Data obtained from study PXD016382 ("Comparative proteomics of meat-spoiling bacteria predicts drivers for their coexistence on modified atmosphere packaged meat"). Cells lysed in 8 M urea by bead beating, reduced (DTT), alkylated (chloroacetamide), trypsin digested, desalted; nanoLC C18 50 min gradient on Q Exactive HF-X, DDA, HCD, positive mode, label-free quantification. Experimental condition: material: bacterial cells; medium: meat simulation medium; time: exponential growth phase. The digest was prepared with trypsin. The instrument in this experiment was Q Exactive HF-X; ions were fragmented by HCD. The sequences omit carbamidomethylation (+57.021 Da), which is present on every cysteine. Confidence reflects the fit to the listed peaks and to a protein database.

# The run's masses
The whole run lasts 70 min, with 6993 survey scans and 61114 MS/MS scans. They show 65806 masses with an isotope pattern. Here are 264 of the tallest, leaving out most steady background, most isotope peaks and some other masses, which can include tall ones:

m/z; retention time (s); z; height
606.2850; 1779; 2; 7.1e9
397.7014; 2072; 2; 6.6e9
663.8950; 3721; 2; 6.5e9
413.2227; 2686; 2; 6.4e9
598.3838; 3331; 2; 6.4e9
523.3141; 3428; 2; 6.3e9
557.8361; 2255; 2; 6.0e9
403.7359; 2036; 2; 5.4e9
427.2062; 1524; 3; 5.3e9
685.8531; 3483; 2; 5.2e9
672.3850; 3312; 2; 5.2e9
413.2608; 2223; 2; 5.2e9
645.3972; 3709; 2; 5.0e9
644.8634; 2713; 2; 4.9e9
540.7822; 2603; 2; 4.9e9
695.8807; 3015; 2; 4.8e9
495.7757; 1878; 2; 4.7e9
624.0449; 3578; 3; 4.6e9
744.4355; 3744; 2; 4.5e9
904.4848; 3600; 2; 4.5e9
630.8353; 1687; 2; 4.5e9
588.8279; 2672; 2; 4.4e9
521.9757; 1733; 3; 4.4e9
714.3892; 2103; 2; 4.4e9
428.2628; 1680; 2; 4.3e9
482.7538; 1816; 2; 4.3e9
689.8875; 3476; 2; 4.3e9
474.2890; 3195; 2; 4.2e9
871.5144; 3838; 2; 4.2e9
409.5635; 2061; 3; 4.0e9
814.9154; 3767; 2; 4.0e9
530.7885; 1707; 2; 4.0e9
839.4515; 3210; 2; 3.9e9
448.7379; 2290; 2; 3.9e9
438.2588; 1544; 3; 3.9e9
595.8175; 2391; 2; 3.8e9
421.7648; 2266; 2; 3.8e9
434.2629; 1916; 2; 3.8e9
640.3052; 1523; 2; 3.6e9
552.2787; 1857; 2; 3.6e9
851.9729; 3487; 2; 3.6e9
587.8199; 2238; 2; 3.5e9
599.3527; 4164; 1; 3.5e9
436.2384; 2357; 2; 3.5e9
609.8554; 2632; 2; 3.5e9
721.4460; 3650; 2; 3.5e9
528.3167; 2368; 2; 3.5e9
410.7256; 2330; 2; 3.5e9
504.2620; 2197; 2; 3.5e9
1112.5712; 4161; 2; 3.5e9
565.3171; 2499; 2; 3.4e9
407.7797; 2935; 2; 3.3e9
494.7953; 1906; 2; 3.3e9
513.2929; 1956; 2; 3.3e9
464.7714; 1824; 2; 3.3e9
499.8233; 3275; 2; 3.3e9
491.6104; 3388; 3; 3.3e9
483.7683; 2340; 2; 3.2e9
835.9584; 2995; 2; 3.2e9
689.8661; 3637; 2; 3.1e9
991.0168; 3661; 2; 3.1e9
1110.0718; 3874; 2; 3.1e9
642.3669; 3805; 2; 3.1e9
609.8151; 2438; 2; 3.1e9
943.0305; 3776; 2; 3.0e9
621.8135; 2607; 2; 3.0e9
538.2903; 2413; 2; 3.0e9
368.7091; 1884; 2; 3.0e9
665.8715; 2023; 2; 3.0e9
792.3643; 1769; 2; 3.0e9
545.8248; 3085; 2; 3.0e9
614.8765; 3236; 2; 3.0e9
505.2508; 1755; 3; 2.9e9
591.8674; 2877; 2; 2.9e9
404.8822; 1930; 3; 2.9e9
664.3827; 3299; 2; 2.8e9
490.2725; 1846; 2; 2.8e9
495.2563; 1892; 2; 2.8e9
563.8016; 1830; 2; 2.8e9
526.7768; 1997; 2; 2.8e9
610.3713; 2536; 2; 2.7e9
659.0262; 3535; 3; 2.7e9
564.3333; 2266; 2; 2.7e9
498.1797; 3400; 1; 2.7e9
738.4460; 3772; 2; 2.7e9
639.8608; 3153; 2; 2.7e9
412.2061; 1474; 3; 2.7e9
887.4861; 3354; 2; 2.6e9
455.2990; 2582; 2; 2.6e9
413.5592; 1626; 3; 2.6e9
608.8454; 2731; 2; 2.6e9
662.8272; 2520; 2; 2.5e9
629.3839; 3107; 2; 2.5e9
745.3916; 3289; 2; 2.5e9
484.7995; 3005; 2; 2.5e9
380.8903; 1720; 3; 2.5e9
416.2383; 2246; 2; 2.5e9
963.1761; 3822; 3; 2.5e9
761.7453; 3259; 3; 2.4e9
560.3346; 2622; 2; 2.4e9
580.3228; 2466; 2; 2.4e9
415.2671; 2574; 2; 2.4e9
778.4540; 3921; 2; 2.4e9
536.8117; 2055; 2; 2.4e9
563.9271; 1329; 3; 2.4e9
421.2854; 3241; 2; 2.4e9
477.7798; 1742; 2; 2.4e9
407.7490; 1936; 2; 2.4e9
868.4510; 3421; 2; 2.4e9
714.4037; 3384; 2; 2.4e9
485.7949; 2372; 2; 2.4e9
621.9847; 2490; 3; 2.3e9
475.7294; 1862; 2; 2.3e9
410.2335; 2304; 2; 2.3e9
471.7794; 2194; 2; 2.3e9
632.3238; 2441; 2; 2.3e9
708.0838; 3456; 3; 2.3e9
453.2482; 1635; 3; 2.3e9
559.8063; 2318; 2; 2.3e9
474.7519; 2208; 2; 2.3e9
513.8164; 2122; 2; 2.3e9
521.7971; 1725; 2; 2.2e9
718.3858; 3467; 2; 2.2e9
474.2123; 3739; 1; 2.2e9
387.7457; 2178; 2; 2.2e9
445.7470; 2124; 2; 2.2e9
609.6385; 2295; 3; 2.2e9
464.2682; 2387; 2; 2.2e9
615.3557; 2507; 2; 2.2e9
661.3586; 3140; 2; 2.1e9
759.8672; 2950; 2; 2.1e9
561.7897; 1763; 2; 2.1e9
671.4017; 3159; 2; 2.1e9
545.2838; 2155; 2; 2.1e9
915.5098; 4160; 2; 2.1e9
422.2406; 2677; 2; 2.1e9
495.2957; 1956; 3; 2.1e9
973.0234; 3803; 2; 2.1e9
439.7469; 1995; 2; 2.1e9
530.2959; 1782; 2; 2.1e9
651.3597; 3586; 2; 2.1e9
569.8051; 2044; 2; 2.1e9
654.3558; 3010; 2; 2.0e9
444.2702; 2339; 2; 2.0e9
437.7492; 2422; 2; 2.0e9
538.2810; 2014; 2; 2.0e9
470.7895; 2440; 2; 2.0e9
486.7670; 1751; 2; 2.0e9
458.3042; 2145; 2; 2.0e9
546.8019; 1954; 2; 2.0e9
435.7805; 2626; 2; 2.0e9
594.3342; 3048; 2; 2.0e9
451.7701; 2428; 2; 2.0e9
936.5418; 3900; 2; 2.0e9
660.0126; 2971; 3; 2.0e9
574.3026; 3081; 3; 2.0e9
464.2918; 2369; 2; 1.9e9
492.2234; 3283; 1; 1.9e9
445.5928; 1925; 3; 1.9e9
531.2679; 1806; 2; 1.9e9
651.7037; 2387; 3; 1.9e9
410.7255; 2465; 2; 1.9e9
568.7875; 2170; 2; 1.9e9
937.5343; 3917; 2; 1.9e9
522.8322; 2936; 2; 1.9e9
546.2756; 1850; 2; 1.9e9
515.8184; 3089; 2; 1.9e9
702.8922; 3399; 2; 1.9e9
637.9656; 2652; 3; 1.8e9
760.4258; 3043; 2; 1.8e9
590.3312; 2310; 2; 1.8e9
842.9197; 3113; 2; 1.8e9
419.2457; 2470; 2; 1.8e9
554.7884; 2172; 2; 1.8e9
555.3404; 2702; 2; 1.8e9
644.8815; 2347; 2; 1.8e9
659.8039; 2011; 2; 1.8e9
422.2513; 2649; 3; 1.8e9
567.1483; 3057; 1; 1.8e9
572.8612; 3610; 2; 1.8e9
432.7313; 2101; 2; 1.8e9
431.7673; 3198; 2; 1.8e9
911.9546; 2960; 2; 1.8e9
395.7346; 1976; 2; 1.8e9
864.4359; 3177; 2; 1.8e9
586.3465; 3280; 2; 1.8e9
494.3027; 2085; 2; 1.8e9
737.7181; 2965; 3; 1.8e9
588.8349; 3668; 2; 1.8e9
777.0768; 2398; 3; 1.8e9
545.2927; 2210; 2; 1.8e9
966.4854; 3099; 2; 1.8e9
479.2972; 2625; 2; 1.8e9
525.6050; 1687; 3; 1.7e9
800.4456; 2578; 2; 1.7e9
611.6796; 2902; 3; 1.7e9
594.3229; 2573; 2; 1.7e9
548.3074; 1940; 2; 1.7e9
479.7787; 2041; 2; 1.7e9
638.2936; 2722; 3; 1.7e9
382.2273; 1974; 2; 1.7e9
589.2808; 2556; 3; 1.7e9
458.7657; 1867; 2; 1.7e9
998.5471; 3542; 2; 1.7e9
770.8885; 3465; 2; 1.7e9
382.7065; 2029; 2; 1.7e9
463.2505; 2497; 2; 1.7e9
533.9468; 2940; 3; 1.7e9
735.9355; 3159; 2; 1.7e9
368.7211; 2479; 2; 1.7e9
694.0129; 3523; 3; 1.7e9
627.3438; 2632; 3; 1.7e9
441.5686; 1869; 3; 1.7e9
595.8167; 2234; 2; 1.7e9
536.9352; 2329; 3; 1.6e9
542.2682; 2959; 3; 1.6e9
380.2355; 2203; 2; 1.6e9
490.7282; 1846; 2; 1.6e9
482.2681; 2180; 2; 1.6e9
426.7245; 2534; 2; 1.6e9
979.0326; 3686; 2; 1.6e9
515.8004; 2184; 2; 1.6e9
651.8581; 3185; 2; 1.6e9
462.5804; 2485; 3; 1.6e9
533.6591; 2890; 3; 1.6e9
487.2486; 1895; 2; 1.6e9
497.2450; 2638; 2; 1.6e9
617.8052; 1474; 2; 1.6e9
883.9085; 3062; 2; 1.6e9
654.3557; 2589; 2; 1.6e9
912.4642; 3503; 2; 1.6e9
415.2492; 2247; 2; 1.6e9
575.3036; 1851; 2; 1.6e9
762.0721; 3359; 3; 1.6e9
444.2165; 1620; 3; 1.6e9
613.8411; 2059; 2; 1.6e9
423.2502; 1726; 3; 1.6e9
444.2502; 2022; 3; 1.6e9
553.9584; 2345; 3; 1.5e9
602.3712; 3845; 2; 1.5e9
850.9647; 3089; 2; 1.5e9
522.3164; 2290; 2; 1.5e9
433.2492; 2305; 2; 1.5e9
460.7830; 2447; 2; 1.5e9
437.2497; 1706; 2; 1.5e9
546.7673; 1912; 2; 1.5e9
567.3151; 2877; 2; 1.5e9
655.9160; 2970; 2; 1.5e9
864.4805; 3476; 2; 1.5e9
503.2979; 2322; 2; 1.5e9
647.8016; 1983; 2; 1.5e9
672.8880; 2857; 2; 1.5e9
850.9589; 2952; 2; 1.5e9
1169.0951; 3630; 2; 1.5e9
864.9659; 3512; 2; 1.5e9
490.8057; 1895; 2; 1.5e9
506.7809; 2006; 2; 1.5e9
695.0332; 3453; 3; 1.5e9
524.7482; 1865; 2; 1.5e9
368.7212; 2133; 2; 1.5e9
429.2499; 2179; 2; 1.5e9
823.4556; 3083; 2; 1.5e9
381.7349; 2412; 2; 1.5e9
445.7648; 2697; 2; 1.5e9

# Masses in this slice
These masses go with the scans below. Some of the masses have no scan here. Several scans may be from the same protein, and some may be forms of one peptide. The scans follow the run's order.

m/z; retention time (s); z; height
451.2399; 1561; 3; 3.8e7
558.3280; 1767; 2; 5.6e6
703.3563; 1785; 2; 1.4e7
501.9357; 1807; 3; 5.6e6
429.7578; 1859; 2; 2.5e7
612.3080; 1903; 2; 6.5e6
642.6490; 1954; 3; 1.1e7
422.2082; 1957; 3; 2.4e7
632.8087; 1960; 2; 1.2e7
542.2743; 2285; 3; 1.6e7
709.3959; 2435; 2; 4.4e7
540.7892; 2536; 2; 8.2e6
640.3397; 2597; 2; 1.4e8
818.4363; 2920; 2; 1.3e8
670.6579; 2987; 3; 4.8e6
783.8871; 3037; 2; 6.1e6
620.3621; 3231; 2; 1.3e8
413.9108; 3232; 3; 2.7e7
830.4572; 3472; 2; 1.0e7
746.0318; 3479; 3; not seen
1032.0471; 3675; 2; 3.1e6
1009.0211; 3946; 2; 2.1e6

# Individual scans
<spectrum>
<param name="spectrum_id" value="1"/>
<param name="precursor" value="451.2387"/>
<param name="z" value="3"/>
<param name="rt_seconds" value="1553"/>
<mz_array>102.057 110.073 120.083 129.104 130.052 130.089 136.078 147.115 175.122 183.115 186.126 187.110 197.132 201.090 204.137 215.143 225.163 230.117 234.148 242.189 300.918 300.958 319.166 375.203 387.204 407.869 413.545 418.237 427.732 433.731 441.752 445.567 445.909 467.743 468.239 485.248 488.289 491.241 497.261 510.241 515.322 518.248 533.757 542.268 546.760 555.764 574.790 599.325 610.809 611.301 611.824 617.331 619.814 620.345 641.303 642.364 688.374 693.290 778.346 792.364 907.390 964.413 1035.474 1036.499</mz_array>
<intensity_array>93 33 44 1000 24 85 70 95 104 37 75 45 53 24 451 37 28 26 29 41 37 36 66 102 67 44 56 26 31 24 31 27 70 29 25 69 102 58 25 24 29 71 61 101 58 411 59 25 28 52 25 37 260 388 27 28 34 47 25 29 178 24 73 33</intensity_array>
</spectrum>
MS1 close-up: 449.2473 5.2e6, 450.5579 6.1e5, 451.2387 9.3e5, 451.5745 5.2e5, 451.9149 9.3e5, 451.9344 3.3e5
Possible peptides:
* LKEDRYEVDGK: firm
From: Aldose epimerase (CKN69_10195, A0A5F0MSX7)
Ions assigned: 102.057 = immonium E, 129.104 = y1-H2O, 130.089 = y1-NH3, 136.078 = immonium Y, 147.115 = y1, 186.126 = y2-H2O, 187.110 = y2-NH3, 204.137 = y2, 225.163 = b2-NH3, 242.189 = b2, 319.166 = y3, 413.545 = y10^3+, 418.237 = y4, 433.731 = y7^2+, 445.567 = precursor-NH3^3+, 467.743 = b7^2+, 491.241 = y8^2+, 546.760 = y9-H2O^2+, 555.764 = y9^2+, 574.790 = b9^2+, 610.809 = y10-H2O^2+, 611.301 = y10-NH3^2+, 619.814 = y10^2+, 642.364 = b5
Probably mixed in: M[+15.9949]KQEEAELAER, charge 3, m/z 450.56; its peaks: 175.122 = y1, 375.203 = y3, 488.289 = y4, 617.331 = y5, 688.374 = y6

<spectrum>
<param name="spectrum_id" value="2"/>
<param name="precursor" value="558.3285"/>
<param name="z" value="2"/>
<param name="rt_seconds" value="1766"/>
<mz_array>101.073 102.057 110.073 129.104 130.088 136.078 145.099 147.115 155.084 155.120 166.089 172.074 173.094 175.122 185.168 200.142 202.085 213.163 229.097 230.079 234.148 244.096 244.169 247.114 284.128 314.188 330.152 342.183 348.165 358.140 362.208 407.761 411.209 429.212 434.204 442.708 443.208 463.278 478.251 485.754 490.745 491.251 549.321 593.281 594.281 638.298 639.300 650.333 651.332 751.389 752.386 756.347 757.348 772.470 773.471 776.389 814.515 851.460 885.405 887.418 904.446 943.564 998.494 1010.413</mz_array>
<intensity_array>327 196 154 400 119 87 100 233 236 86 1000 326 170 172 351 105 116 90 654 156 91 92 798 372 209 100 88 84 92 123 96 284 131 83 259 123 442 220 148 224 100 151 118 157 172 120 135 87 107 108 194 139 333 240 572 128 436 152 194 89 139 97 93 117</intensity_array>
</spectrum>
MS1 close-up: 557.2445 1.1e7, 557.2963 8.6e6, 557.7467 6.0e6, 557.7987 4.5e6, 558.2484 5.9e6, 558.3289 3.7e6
Possible peptides:
* ATEPIKEISK: fair
From: WxL domain-containing protein (CKN69_07125, A0A7Z8D0K4), if the peptide is right
Ions assigned: 102.057 = immonium E, 129.104 = y1-H2O, 130.088 = y1-NH3, 145.099 = a2, 147.115 = y1, 155.084 = b2-H2O, 173.094 = b2, 234.148 = y2, 284.128 = b3-H2O, 407.761 = y7^2+, 463.278 = y8-H2O^2+, 549.321 = precursor-H2O^2+, 814.515 = y7, 943.564 = y8
Probably mixed in: NDQYDTAMR, charge 2, m/z 557.24; its peaks: 175.122 = y1, 230.079 = b2, 358.140 = b3, 478.251 = y4, 593.281 = y5, 756.347 = y6

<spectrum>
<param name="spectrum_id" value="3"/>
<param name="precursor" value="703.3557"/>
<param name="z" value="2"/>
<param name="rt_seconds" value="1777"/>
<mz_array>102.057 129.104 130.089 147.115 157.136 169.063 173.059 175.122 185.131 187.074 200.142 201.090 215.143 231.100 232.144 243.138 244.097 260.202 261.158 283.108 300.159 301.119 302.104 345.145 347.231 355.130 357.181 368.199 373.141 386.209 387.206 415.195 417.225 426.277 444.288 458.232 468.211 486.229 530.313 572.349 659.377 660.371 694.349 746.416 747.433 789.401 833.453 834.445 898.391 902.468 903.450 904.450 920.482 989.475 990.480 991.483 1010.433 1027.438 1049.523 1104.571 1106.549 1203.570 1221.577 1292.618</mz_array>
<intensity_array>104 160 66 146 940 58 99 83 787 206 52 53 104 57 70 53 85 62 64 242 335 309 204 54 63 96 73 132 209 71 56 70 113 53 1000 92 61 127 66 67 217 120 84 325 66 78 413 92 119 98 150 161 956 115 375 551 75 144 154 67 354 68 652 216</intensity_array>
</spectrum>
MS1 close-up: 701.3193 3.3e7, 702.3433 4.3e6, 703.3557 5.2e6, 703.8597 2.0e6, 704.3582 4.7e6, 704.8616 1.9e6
Possible peptides:
* IADGESSSSQPSLK: firm
From: Fatty acid-binding protein DegV (CKN69_04640, A0A7Z8D1B2)
Ions assigned: 102.057 = immonium E, 129.104 = y1-H2O, 130.089 = y1-NH3, 147.115 = y1, 157.136 = a2, 173.059 = int. DG, 185.131 = b2, 187.074 = int. AD, 244.097 = int. ADG, 260.202 = y2, 300.159 = b3, 302.104 = int. DGE, 347.231 = y3, 357.181 = b4, 373.141 = int. ADGE, 417.225 = y8^2+, 426.277 = y4-H2O, 444.288 = y4, 458.232 = a5, 468.211 = b5-H2O, 486.229 = b5, 572.349 = y5, 659.377 = y6, 694.349 = precursor-H2O^2+, 746.416 = y7, 833.453 = y8, 902.468 = y9-H2O, 903.450 = y9-NH3, 904.450 = y9-NH3 isotope, 920.482 = y9, 1049.523 = y10, 1106.549 = y11, 1203.570 = y12-H2O, 1221.577 = y12, 1292.618 = y13

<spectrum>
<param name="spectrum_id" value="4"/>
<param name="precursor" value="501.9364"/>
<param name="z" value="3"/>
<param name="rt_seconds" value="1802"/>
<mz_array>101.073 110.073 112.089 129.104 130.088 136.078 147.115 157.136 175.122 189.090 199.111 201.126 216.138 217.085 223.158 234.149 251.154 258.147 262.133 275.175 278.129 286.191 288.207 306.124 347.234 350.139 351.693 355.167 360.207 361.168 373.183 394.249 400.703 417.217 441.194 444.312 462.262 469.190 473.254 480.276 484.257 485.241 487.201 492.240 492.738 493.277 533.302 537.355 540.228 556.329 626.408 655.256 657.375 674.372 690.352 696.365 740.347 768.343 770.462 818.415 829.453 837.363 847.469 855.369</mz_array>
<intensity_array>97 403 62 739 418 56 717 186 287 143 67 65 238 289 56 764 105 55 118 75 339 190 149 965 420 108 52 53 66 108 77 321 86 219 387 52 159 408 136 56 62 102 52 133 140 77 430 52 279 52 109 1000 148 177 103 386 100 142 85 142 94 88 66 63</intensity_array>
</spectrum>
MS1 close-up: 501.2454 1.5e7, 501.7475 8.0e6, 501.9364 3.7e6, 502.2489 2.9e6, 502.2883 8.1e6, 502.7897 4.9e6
Possible peptides:
* IHIHSNQPAEVMK: good
From: Fatty acid-binding protein DegV (CKN69_04640, A0A7Z8D1B2)
Ions assigned: 110.073 = immonium H, 130.088 = y1-NH3, 147.115 = y1, 223.158 = a2, 251.154 = b2, 351.693 = b6^2+

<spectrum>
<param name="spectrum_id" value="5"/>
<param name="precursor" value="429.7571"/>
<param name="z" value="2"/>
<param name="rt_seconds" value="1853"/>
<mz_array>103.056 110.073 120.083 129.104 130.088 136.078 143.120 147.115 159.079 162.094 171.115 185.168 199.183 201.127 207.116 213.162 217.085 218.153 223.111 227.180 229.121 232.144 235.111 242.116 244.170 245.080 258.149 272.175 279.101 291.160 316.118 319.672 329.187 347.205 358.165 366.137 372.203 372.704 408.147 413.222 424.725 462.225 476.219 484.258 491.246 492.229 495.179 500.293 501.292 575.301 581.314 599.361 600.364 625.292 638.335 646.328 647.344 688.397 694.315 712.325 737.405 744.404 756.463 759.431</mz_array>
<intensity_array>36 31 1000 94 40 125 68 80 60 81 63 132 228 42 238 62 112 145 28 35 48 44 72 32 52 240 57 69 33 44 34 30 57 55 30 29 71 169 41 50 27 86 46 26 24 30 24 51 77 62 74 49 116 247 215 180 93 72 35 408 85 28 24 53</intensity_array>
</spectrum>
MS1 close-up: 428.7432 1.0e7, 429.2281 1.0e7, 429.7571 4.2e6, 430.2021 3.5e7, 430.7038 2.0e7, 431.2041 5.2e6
Possible peptides:
* VALTETPK: good
From: Fatty acid-binding protein DegV (CKN69_04640, A0A7Z8D1B2)
Ions assigned: 129.104 = y1-H2O, 130.088 = y1-NH3, 143.120 = a2, 147.115 = y1, 171.115 = b2, 229.121 = y4-NH3^2+, 244.170 = y2, 688.397 = y6, 759.431 = y7

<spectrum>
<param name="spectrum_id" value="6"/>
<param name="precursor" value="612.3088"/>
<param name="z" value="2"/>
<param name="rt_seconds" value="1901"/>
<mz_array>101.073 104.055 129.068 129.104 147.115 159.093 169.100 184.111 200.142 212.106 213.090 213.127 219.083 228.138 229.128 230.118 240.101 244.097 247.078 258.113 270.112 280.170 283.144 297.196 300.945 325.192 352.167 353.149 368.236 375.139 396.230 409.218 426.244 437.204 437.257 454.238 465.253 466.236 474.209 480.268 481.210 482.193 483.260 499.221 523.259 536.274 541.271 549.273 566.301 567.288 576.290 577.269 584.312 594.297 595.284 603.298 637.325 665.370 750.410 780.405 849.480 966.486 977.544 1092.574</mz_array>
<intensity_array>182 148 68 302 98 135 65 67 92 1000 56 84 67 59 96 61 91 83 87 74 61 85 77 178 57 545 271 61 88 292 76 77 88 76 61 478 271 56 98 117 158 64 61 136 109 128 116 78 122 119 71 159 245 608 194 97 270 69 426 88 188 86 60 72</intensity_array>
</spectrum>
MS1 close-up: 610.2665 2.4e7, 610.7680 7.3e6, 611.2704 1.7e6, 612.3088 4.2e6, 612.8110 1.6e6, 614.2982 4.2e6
Possible peptides:
* MDQVLTSTSNK: firm
From: WxL domain-containing protein (CKN69_07125, A0A7Z8D0K4)
Ions assigned: 101.073 = immonium Q, 104.055 = immonium M, 129.104 = y1-H2O, 147.115 = y1, 219.083 = a2, 247.078 = b2, 375.139 = b3, 474.209 = b4, 480.268 = y9-H2O^2+, 536.274 = y5, 637.325 = y6, 750.410 = y7, 849.480 = y8, 977.544 = y9, 1092.574 = y10

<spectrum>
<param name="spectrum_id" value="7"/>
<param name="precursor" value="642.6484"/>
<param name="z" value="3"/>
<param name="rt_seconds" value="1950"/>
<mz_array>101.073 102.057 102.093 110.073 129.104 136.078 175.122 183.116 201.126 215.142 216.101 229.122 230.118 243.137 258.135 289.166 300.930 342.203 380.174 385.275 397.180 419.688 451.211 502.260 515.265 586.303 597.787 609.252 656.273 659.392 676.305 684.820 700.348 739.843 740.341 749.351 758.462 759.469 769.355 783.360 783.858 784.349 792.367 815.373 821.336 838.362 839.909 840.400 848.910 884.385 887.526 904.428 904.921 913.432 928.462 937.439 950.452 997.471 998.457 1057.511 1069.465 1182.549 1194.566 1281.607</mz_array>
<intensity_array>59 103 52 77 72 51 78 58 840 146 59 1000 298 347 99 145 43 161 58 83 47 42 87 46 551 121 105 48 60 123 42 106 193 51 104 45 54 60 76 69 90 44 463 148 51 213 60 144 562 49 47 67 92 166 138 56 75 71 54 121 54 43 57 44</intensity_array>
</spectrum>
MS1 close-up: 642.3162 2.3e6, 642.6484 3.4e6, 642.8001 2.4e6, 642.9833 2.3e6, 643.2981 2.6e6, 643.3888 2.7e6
Possible peptides:
* VEISQSSHELDNAPENR picked at isotope +1: firm
From: Fatty acid-binding protein DegV (CKN69_04640, A0A7Z8D1B2)
Ions assigned: 101.073 = immonium Q, 102.057 = immonium E, 110.073 = immonium H, 175.122 = y1, 201.126 = a2, 215.142 = int. EI-CO, 216.101 = int. SQ, 229.122 = b2, 243.137 = int. EI, 258.135 = y4^2+, 289.166 = y2, 515.265 = y4, 586.303 = y5, 597.787 = y10^2+, 676.305 = y12-NH3^2+, 684.820 = y12^2+, 700.348 = y6, 739.843 = y13-H2O^2+, 740.341 = y13-NH3^2+, 783.360 = y14-H2O^2+, 783.858 = y14-NH3^2+, 792.367 = y14^2+, 815.373 = y7, 839.909 = y15-H2O^2+, 840.400 = y15-NH3^2+, 848.910 = y15^2+, 904.428 = y16-H2O^2+, 904.921 = y16-NH3^2+, 913.432 = y16^2+, 928.462 = y8, 997.471 = b9, 1057.511 = y9, 1194.566 = y10, 1281.607 = y11

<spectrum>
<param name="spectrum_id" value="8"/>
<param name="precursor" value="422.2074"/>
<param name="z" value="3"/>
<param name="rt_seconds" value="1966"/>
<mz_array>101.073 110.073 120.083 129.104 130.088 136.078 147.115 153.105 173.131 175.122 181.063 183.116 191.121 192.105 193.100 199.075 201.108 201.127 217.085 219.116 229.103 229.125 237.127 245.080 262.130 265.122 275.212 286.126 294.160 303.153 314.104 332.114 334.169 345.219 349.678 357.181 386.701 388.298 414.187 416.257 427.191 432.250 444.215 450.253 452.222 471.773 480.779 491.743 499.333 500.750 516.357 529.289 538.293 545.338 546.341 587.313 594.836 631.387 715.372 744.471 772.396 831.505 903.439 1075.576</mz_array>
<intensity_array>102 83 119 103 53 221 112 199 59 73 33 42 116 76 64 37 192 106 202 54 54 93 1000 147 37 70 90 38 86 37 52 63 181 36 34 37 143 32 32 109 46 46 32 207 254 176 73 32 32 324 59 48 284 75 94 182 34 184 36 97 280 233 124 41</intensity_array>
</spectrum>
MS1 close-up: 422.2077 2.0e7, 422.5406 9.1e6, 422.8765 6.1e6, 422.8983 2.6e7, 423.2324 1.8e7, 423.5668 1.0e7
Possible peptides:
* TYPMGQHGFAR: firm
From: Aldose epimerase (CKN69_10195, A0A5F0MSX7)
Ions assigned: 101.073 = immonium Q, 110.073 = immonium H, 120.083 = immonium F, 136.078 = immonium Y, 175.122 = y1, 191.121 = int. FA-CO, 201.108 = int. PM-CO, 219.116 = int. FA, 229.103 = int. PM, 237.127 = a2, 265.122 = b2, 286.126 = int. PMG, 294.160 = y5^2+, 334.169 = y9^3+, 349.678 = y6-NH3^2+, 386.701 = y7^2+, 414.187 = int. PMGQ, 450.253 = y4, 452.222 = y8^2+, 500.750 = y9^2+, 587.313 = y5, 715.372 = y6, 772.396 = y7, 903.439 = y8

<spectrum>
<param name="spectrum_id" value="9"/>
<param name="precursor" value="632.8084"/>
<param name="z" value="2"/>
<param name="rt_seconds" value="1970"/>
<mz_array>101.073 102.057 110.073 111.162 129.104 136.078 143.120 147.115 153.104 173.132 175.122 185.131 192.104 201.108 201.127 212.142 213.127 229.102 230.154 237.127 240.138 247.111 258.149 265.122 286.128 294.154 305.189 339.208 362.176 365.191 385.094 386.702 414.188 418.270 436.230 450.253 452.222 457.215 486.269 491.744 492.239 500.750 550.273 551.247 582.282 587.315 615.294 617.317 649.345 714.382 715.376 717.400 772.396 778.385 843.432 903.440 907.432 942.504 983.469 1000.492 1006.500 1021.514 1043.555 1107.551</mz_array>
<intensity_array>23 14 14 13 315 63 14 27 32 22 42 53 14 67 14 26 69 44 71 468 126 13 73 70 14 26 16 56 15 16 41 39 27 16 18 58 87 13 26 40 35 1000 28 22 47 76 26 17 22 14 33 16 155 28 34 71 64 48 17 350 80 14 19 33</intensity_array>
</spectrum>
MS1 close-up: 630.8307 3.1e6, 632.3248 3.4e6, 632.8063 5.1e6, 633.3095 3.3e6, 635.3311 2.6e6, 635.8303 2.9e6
Same neutral mass as scan 8, at another charge and at about the same time. The peaks in common include scan 8's y4, y5, y6, y7, y7^2+, y8, y8^2+ and y9^2+.
Possible peptides:
* TYPMGQHGFAR: firm
From: Aldose epimerase (CKN69_10195, A0A5F0MSX7)
Ions assigned: 101.073 = immonium Q, 110.073 = immonium H, 136.078 = immonium Y, 175.122 = y1, 201.108 = int. PM-CO, 229.102 = int. PM, 237.127 = a2, 247.111 = b2-H2O, 265.122 = b2, 286.128 = int. PMG, 362.176 = b3, 386.702 = y7^2+, 414.188 = int. PMGQ, 450.253 = y4, 452.222 = y8^2+, 492.239 = y9-NH3^2+, 500.750 = y9^2+, 551.247 = int. PMGQH, 582.282 = y10^2+, 587.315 = y5, 715.376 = y6, 772.396 = y7, 903.440 = y8, 983.469 = y9-NH3, 1000.492 = y9

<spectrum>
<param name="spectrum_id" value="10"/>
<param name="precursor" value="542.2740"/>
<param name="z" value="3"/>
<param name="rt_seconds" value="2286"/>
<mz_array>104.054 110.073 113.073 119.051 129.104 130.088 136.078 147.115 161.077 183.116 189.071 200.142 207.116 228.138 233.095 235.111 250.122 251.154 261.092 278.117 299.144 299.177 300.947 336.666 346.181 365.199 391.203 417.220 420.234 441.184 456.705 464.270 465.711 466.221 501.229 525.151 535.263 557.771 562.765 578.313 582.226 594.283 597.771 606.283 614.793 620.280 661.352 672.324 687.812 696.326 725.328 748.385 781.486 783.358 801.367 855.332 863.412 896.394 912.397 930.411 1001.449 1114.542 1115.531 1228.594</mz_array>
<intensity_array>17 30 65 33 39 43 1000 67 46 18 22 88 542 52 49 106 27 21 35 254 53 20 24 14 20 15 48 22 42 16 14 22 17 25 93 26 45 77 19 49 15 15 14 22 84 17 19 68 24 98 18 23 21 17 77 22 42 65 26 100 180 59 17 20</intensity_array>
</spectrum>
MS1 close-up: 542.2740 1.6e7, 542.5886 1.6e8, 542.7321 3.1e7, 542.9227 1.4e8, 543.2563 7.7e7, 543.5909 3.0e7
Possible peptides: unassigned

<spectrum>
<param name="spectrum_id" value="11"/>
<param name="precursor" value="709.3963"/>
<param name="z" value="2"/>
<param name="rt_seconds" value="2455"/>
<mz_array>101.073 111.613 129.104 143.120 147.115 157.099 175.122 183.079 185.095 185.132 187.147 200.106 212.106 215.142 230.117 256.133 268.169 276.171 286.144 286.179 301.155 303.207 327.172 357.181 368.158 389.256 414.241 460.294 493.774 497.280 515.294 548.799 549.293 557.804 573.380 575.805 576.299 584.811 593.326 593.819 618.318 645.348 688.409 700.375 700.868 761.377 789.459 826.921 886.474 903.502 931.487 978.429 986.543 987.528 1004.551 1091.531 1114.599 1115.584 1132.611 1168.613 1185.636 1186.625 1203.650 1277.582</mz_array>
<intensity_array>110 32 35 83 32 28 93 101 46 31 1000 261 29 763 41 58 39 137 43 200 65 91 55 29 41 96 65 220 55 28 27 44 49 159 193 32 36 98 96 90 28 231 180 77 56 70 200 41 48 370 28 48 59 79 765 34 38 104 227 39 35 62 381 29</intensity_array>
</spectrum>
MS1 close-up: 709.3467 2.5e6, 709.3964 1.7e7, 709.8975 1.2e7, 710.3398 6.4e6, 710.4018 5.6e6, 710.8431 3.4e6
Possible peptides:
* TLAQTNTDIALTR: firm
From: Aldose epimerase (CKN69_10195, A0A5F0MSX7)
Ions assigned: 101.073 = immonium Q, 175.122 = y1, 185.132 = int. LA, 187.147 = a2, 200.106 = int. AQ, 212.106 = int. QT-H2O, 215.142 = b2, 230.117 = int. QT, 268.169 = b3-H2O, 276.171 = y2, 286.179 = b3, 301.155 = int. AQT, 389.256 = y3, 414.241 = b4, 460.294 = y4, 493.774 = y9-H2O^2+, 497.280 = b5-H2O, 515.294 = b5, 557.804 = y10-H2O^2+, 573.380 = y5, 593.326 = y11-H2O^2+, 593.819 = y11-NH3^2+, 688.409 = y6, 789.459 = y7, 886.474 = y8-NH3, 903.502 = y8, 986.543 = y9-H2O, 987.528 = y9-NH3, 1004.551 = y9, 1114.599 = y10-H2O, 1115.584 = y10-NH3, 1132.611 = y10, 1185.636 = y11-H2O, 1186.625 = y11-NH3, 1203.650 = y11
Probably mixed in: SPAALNMDVDAEGK, charge 2, m/z 709.35; its peaks: 147.115 = y1, 185.095 = b2, 256.133 = b3, 327.172 = b4, 618.318 = y6, 978.429 = y9

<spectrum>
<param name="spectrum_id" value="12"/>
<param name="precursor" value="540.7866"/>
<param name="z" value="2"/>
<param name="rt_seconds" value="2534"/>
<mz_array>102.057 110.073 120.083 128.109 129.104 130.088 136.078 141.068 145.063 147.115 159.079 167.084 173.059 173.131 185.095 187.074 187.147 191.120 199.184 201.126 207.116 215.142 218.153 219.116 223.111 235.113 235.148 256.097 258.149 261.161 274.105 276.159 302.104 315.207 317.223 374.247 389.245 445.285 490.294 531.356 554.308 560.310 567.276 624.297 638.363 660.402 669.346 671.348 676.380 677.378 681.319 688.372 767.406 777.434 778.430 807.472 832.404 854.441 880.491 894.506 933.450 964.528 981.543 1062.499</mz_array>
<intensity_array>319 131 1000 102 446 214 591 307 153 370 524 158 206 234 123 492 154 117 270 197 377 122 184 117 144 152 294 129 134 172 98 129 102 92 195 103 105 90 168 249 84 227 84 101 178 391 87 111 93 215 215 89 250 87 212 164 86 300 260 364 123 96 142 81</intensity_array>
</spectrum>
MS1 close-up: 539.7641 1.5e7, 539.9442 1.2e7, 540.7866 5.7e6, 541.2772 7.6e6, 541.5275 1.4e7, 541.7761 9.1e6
Possible peptides:
* GESFETIVAK: good
From: Fatty acid-binding protein DegV (CKN69_04640, A0A7Z8D1B2)
Ions assigned: 102.057 = immonium E, 120.083 = immonium F, 129.104 = y1-H2O, 130.088 = y1-NH3, 147.115 = y1, 159.079 = a2, 187.074 = b2, 201.126 = y2-NH3, 218.153 = y2, 256.097 = b3-H2O, 274.105 = b3, 317.223 = y3, 531.356 = y5, 660.402 = y6, 807.472 = y7, 894.506 = y8
Probably mixed in: FSEEKVEHFNNLQDALNK, charge 4, m/z 541.28; its peaks: 235.113 = b2, 261.161 = y2, 374.247 = y3, 445.285 = y4, 560.310 = y5, 688.372 = y6

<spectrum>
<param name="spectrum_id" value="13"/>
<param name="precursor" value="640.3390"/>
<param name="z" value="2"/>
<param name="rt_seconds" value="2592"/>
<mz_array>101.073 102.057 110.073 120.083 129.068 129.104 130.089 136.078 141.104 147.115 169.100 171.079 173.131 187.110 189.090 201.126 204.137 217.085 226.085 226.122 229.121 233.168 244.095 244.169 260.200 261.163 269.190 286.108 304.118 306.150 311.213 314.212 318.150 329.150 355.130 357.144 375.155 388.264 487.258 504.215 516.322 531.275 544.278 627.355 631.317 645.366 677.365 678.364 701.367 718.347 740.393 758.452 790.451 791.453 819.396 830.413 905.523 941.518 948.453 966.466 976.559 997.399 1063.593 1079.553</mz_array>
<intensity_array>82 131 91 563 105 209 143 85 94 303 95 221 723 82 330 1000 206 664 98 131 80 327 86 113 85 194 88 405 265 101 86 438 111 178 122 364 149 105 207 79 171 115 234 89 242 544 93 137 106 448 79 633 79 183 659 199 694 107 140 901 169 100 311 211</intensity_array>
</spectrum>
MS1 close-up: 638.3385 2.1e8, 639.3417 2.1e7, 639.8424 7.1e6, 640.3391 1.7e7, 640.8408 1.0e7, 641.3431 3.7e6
Possible peptides:
* TDSAFIEQQLK: firm
From: Fatty acid-binding protein DegV (CKN69_04640, A0A7Z8D1B2)
Ions assigned: 101.073 = immonium Q, 102.057 = immonium E, 120.083 = immonium F, 129.104 = y1-H2O, 130.089 = y1-NH3, 147.115 = y1, 189.090 = a2, 217.085 = b2, 260.200 = y2, 286.108 = b3-H2O, 304.118 = b3, 306.150 = int. SAF, 357.144 = b4-H2O, 375.155 = b4, 388.264 = y3, 504.215 = b5-H2O, 516.322 = y4, 627.355 = y5-H2O, 645.366 = y5, 758.452 = y6, 905.523 = y7, 976.559 = y8, 1063.593 = y9

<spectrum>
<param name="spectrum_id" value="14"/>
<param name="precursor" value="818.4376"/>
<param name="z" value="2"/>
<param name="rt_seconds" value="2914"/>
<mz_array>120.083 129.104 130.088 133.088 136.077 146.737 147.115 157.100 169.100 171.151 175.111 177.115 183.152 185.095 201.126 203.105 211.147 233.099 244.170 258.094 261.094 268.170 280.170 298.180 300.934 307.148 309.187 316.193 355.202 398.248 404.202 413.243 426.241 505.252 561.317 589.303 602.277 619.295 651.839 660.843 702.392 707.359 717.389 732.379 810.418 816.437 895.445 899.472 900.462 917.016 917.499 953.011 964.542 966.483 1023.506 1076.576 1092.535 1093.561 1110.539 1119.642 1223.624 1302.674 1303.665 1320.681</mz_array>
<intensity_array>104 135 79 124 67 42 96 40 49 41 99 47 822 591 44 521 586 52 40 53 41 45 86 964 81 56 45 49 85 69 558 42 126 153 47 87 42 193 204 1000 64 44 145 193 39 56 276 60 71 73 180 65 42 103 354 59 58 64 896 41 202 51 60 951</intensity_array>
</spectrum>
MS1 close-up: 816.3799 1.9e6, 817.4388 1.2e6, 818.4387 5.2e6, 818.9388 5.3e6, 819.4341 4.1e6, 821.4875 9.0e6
Possible peptides:
* TTIPLSGAYLNTPCK: firm
From: Aldose epimerase (CKN69_10195, A0A5F0MSX7)
Ions assigned: 129.104 = y1-H2O, 130.088 = y1-NH3, 136.077 = immonium Y, 147.115 = y1, 175.111 = a2, 183.152 = int. IP-CO, 185.095 = b2-H2O, 201.126 = int. LS, 203.105 = b2, 211.147 = int. IP, 258.094 = int. PC, 298.180 = b3-H2O, 307.148 = y2, 316.193 = b3, 355.202 = int. PLSG, 404.202 = y3, 413.243 = b4, 426.241 = int. LNTP, 505.252 = y4, 589.303 = int. PLSGAY, 619.295 = y5, 651.839 = y12-H2O^2+, 660.843 = y12^2+, 717.389 = y13^2+, 732.379 = y6, 895.445 = y7, 966.483 = y8, 1023.506 = y9, 1092.535 = y10-H2O, 1110.539 = y10, 1223.624 = y11, 1302.674 = y12-H2O, 1320.681 = y12

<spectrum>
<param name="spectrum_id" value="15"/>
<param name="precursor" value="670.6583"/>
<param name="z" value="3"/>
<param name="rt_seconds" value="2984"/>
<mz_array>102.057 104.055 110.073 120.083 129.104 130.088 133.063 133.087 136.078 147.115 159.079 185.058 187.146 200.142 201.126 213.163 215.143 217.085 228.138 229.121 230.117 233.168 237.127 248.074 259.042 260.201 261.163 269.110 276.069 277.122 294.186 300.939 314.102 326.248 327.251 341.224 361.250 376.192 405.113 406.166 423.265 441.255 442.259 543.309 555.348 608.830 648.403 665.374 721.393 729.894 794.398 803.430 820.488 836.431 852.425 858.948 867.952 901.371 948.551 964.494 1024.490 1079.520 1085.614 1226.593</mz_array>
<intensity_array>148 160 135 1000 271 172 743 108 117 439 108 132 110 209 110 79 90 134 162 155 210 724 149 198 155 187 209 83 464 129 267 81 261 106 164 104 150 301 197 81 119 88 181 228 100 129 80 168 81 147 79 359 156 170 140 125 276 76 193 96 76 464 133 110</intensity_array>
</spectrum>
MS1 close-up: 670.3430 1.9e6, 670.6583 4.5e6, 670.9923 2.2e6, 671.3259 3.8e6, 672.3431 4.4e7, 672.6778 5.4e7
Possible peptides:
* DCEFEIMHQTASTVTLK: firm
From: Aldose epimerase (CKN69_10195, A0A5F0MSX7)
Ions assigned: 102.057 = immonium E, 104.055 = immonium M, 110.073 = immonium H, 120.083 = immonium F, 129.104 = y1-H2O, 130.088 = y1-NH3, 147.115 = y1, 159.079 = int. AS, 187.146 = int. TL-CO, 201.126 = int. TV, 215.143 = int. TL, 230.117 = int. QT, 248.074 = a2, 260.201 = y2, 269.110 = int. MH, 276.069 = b2, 277.122 = int. EF, 361.250 = y3, 405.113 = b3, 406.166 = int. EFE, 543.309 = y10^2+, 608.830 = y11^2+, 648.403 = y6, 665.374 = y12^2+, 729.894 = y13^2+, 803.430 = y14^2+, 820.488 = y8, 858.948 = y15-H2O^2+, 867.952 = y15^2+, 948.551 = y9, 1085.614 = y10

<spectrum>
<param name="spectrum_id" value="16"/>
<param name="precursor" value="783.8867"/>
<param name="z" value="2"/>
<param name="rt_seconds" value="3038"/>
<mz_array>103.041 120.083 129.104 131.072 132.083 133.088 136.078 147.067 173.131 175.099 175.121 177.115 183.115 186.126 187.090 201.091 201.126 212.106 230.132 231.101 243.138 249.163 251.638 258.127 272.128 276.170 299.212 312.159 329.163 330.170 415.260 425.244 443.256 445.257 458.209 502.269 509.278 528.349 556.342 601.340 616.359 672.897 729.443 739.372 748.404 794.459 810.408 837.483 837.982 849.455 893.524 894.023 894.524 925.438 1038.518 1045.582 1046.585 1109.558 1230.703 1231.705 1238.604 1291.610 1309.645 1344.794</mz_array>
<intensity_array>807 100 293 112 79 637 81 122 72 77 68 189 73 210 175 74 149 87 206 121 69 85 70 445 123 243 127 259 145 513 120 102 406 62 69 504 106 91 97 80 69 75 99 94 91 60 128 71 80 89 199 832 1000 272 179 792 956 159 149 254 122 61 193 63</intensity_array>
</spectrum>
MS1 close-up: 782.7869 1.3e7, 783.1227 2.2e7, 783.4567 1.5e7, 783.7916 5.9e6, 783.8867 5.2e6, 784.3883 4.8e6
Possible peptides:
* AWAEALDATETNFK: firm
From: Fatty acid-binding protein DegV (CKN69_04640, A0A7Z8D1B2)
Ions assigned: 120.083 = immonium F, 129.104 = y1-H2O, 230.132 = a2, 258.127 = b2, 329.163 = b3, 458.209 = b4, 509.278 = y4, 739.372 = y6, 810.408 = y7, 925.438 = y8, 1038.518 = y9, 1109.558 = y10, 1238.604 = y11, 1309.645 = y12

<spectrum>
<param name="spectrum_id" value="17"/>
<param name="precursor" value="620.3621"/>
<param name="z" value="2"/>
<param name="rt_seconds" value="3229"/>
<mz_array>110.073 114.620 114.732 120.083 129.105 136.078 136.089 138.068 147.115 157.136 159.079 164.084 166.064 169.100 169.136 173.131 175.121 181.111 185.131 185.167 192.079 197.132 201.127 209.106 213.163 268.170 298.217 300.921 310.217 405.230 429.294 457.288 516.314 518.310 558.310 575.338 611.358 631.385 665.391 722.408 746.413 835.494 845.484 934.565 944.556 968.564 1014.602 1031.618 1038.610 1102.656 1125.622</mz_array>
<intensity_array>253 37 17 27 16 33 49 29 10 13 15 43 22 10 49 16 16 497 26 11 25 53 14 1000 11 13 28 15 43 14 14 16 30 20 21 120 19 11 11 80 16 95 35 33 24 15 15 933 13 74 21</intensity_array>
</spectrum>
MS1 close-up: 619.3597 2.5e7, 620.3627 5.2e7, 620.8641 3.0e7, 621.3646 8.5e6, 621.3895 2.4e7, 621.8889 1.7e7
Possible peptides:
* HAPVLFPFVGR: firm
From: Aldose epimerase (CKN69_10195, A0A5F0MSX7)
Ions assigned: 110.073 = immonium H, 120.083 = immonium F, 169.100 = int. AP, 169.136 = int. PV-CO, 175.121 = y1, 181.111 = a2, 185.167 = int. VL-CO, 197.132 = int. PV, 209.106 = b2, 213.163 = int. VL, 268.170 = int. APV, 310.217 = int. PVL, 405.230 = b4, 457.288 = int. PVLF, 516.314 = y9^2+, 558.310 = y5-NH3, 575.338 = y5, 611.358 = precursor-H2O^2+, 665.391 = b6, 722.408 = y6, 835.494 = y7, 934.565 = y8, 1031.618 = y9, 1102.656 = y10

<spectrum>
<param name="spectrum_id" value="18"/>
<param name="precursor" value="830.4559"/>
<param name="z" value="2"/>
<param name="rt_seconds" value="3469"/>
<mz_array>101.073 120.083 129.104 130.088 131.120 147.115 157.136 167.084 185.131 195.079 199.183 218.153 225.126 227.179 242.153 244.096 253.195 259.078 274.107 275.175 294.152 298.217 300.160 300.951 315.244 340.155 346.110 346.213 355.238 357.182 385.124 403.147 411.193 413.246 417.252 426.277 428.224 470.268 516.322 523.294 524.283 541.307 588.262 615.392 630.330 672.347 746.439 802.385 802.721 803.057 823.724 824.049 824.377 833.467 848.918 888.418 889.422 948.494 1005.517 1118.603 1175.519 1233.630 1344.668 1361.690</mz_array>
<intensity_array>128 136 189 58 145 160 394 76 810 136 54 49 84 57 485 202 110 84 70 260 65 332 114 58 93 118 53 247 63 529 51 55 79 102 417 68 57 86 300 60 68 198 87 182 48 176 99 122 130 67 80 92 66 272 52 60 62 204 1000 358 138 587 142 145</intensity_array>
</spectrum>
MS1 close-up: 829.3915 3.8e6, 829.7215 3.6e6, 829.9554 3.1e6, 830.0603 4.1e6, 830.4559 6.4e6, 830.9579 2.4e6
Possible peptides:
* ALLQDLGDSMVVAAGAK picked at isotope +1: firm
From: Fatty acid-binding protein DegV (CKN69_04640, A0A7Z8D1B2)
Ions assigned: 101.073 = immonium Q, 129.104 = y1-H2O, 130.088 = y1-NH3, 147.115 = y1, 157.136 = a2, 185.131 = b2, 199.183 = int. LL-CO, 218.153 = y2, 227.179 = int. LL, 242.153 = int. LQ, 244.096 = int. QD, 275.175 = y3, 298.217 = b3, 346.213 = y4, 355.238 = int. LLQ, 357.182 = int. LQD, 417.252 = y5, 426.277 = b4, 470.268 = int. LLQD, 516.322 = y6, 523.294 = b5-H2O, 524.283 = b5-NH3, 541.307 = b5, 615.392 = y7, 672.347 = y14-H2O^2+, 746.439 = y8, 833.467 = y9, 948.494 = y10, 1005.517 = y11, 1118.603 = y12, 1233.630 = y13, 1344.668 = y14-NH3, 1361.690 = y14

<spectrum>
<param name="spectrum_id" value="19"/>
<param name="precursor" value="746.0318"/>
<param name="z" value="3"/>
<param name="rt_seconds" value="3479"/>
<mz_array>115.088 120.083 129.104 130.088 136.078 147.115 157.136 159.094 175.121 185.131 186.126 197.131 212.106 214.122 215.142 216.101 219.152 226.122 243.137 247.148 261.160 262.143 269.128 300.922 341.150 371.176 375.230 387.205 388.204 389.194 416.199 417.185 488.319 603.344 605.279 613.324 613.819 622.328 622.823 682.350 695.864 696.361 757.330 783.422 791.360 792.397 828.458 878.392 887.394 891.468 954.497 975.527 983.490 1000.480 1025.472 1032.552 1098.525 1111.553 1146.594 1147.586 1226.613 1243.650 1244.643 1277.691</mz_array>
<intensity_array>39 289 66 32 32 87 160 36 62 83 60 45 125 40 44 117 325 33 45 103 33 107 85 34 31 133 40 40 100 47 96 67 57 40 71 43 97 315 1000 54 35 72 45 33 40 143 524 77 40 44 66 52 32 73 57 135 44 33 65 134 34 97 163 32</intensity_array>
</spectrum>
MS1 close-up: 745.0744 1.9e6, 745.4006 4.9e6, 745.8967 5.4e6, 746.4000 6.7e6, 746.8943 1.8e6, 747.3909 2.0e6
Possible peptides:
* VAGTGDRDDLPLFSWSMPDR picked at isotope +1: good
From: WxL domain-containing protein (CKN69_07125, A0A7Z8D0K4)
Ions assigned: 120.083 = immonium F, 159.094 = immonium W, 175.121 = y1, 387.205 = y3, 605.279 = y5, 791.360 = y6, 878.392 = y7, 887.394 = b9, 1000.480 = b10, 1025.472 = y8

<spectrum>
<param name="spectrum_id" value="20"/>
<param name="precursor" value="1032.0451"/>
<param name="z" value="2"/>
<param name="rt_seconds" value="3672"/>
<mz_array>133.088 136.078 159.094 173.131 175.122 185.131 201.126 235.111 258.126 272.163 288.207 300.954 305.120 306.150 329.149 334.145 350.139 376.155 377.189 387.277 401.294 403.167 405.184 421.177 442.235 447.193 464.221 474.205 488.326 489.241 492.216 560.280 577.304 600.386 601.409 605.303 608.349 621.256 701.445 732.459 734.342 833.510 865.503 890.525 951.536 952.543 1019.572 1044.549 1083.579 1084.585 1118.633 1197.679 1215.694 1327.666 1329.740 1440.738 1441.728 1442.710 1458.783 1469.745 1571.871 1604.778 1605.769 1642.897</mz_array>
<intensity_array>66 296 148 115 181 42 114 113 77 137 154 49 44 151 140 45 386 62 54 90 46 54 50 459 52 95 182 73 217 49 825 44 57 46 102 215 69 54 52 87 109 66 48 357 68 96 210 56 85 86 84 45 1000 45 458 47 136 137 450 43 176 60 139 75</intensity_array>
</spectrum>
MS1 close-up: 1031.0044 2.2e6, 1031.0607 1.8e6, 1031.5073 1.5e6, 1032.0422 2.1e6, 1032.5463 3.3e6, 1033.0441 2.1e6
Possible peptides:
* DAYAAIENPVEGTMITVIR: firm
From: Fatty acid-binding protein DegV (CKN69_04640, A0A7Z8D1B2)
Ions assigned: 136.078 = immonium Y, 173.131 = int. TV-CO, 175.122 = y1, 185.131 = int. AI, 201.126 = int. TV, 235.111 = int. AY, 288.207 = y2, 306.150 = int. AYA, 350.139 = b3, 377.189 = int. AYAA, 387.277 = y3, 403.167 = b4-H2O, 421.177 = b4, 464.221 = a5, 474.205 = b5-H2O, 488.326 = y4, 492.216 = b5, 577.304 = a6, 601.409 = y5, 605.303 = b6, 608.349 = y11^2+, 732.459 = y6, 734.342 = b7, 833.510 = y7, 890.525 = y8, 1019.572 = y9, 1118.633 = y10, 1197.679 = y11-H2O, 1215.694 = y11, 1329.740 = y12, 1458.783 = y13, 1571.871 = y14, 1642.897 = y15

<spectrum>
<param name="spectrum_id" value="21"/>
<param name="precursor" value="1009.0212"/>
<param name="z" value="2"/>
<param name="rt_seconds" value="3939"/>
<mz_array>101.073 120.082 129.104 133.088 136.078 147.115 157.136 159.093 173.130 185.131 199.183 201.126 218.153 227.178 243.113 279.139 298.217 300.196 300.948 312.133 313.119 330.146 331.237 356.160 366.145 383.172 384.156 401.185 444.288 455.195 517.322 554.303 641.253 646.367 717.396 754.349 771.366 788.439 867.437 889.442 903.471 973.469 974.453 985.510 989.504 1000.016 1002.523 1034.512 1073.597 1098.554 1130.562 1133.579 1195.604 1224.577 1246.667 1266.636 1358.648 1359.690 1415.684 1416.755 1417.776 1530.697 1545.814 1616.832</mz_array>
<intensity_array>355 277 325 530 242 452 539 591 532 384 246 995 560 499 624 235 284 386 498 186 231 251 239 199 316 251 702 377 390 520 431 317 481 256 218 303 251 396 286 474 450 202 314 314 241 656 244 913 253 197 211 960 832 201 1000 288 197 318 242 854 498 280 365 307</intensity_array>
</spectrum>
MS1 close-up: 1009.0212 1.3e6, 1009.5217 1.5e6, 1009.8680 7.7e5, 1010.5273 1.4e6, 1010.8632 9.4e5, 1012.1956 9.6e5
Possible peptides:
* QNSAAEGLLVMDAAEWIAK: firm
From: Fatty acid-binding protein DegV (CKN69_04640, A0A7Z8D1B2)
Ions assigned: 101.073 = a1, 129.104 = y1-H2O, 147.115 = y1, 157.136 = int. IA-CO, 159.093 = immonium W, 185.131 = int. IA, 199.183 = int. LL-CO, 201.126 = y2-NH3, 218.153 = y2, 227.178 = int. LL, 243.113 = b2, 312.133 = b3-H2O, 313.119 = b3-NH3, 330.146 = b3, 331.237 = y3, 383.172 = b4-H2O, 384.156 = b4-NH3, 401.185 = b4, 455.195 = b5-NH3, 517.322 = y4, 641.253 = b7-NH3, 646.367 = y5, 717.396 = y6, 754.349 = b8-NH3, 771.366 = b8, 788.439 = y7, 867.437 = b9-NH3, 903.471 = y8, 1000.016 = precursor-H2O^2+, 1034.512 = y9, 1133.579 = y10, 1246.667 = y11, 1416.755 = y13, 1545.814 = y14, 1616.832 = y15

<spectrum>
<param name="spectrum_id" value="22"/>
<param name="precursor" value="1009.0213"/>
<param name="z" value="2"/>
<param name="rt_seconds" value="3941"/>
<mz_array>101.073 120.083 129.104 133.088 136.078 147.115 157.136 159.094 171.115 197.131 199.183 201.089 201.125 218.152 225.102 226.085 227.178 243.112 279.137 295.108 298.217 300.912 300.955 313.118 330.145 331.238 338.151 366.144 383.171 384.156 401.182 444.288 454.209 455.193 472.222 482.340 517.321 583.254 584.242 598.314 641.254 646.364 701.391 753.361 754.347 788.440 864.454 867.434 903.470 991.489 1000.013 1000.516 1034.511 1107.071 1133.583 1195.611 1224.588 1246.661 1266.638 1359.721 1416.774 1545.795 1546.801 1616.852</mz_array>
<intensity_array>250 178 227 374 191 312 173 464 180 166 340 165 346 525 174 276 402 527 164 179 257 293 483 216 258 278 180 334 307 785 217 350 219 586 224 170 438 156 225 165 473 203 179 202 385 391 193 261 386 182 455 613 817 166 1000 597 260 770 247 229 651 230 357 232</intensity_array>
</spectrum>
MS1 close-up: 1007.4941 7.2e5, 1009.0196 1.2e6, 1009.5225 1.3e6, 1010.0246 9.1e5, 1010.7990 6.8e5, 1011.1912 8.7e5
The same precursor as scan 21 and at about the same time. The peaks in common include that scan's y5, y7, y8, y9, y10, y11, y13 and y15.
Possible peptides:
* QNSAAEGLLVMDAAEWIAK: firm
From: Fatty acid-binding protein DegV (CKN69_04640, A0A7Z8D1B2)
Ions assigned: 101.073 = a1, 129.104 = y1-H2O, 147.115 = y1, 159.094 = immonium W, 171.115 = int. GL, 199.183 = int. LL-CO, 201.089 = int. AE, 201.125 = y2-NH3, 218.152 = y2, 225.102 = b2-H2O, 226.085 = b2-NH3, 227.178 = int. LL, 243.112 = b2, 313.118 = b3-NH3, 330.145 = b3, 331.238 = y3, 383.171 = b4-H2O, 384.156 = b4-NH3, 401.182 = b4, 454.209 = b5-H2O, 455.193 = b5-NH3, 472.222 = b5, 517.321 = y4, 583.254 = b6-H2O, 584.242 = b6-NH3, 646.364 = y5, 753.361 = b8-H2O, 754.347 = b8-NH3, 788.440 = y7, 867.434 = b9-NH3, 903.470 = y8, 1000.013 = precursor-H2O^2+, 1000.516 = precursor-NH3^2+, 1034.511 = y9, 1133.583 = y10, 1246.661 = y11, 1416.774 = y13, 1616.852 = y15

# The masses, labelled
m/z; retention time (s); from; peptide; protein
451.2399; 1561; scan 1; LKEDRYEVDGK; Aldose epimerase (A0A5F0MSX7)
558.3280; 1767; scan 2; ATEPIKEISK (uncertain); WxL domain-containing protein (A0A7Z8D0K4), if the peptide is right
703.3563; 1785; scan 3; IADGESSSSQPSLK; Fatty acid-binding protein DegV (A0A7Z8D1B2)
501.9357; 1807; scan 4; IHIHSNQPAEVMK; Fatty acid-binding protein DegV (A0A7Z8D1B2)
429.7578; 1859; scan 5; VALTETPK; Fatty acid-binding protein DegV (A0A7Z8D1B2)
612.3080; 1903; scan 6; MDQVLTSTSNK; WxL domain-containing protein (A0A7Z8D0K4)
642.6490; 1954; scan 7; VEISQSSHELDNAPENR picked at isotope +1; Fatty acid-binding protein DegV (A0A7Z8D1B2)
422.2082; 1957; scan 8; TYPMGQHGFAR; Aldose epimerase (A0A5F0MSX7)
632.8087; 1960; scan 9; TYPMGQHGFAR; Aldose epimerase (A0A5F0MSX7)
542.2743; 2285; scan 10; unknown; -
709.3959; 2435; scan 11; TLAQTNTDIALTR; Aldose epimerase (A0A5F0MSX7)
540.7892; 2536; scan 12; GESFETIVAK; Fatty acid-binding protein DegV (A0A7Z8D1B2)
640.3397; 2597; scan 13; TDSAFIEQQLK; Fatty acid-binding protein DegV (A0A7Z8D1B2)
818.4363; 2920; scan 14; TTIPLSGAYLNTPCK; Aldose epimerase (A0A5F0MSX7)
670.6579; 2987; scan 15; DCEFEIMHQTASTVTLK; Aldose epimerase (A0A5F0MSX7)
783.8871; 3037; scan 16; AWAEALDATETNFK; Fatty acid-binding protein DegV (A0A7Z8D1B2)
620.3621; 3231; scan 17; HAPVLFPFVGR; Aldose epimerase (A0A5F0MSX7)
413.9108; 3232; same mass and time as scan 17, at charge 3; HAPVLFPFVGR; Aldose epimerase (A0A5F0MSX7)
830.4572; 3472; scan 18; ALLQDLGDSMVVAAGAK picked at isotope +1; Fatty acid-binding protein DegV (A0A7Z8D1B2)
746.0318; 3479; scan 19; VAGTGDRDDLPLFSWSMPDR picked at isotope +1; WxL domain-containing protein (A0A7Z8D0K4)
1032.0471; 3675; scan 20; DAYAAIENPVEGTMITVIR; Fatty acid-binding protein DegV (A0A7Z8D1B2)
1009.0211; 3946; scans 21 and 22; QNSAAEGLLVMDAAEWIAK; Fatty acid-binding protein DegV (A0A7Z8D1B2)

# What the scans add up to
- Scans 1, 8, 9, 11, 14, 15 and 17: 6 peptides of Aldose epimerase (CKN69_10195, A0A5F0MSX7). These scans cover residues 45-94 and 171-198 of its 292 residues.
- Scans 3, 4, 5, 7, 12, 13, 16, 18, 20, 21 and 22: 10 peptides of Fatty acid-binding protein DegV (CKN69_04640, A0A7Z8D1B2). These scans cover residues 120-152, 164-171, 210-237, 256-272, 276-288, 369-382 and 435-463 of its 605 residues.
- Scans 6 and 19: 2 peptides of WxL domain-containing protein (CKN69_07125, A0A7Z8D0K4). These scans cover residues 569-588 and 1159-1169 of its 1243 residues. Scan 2 may belong here too.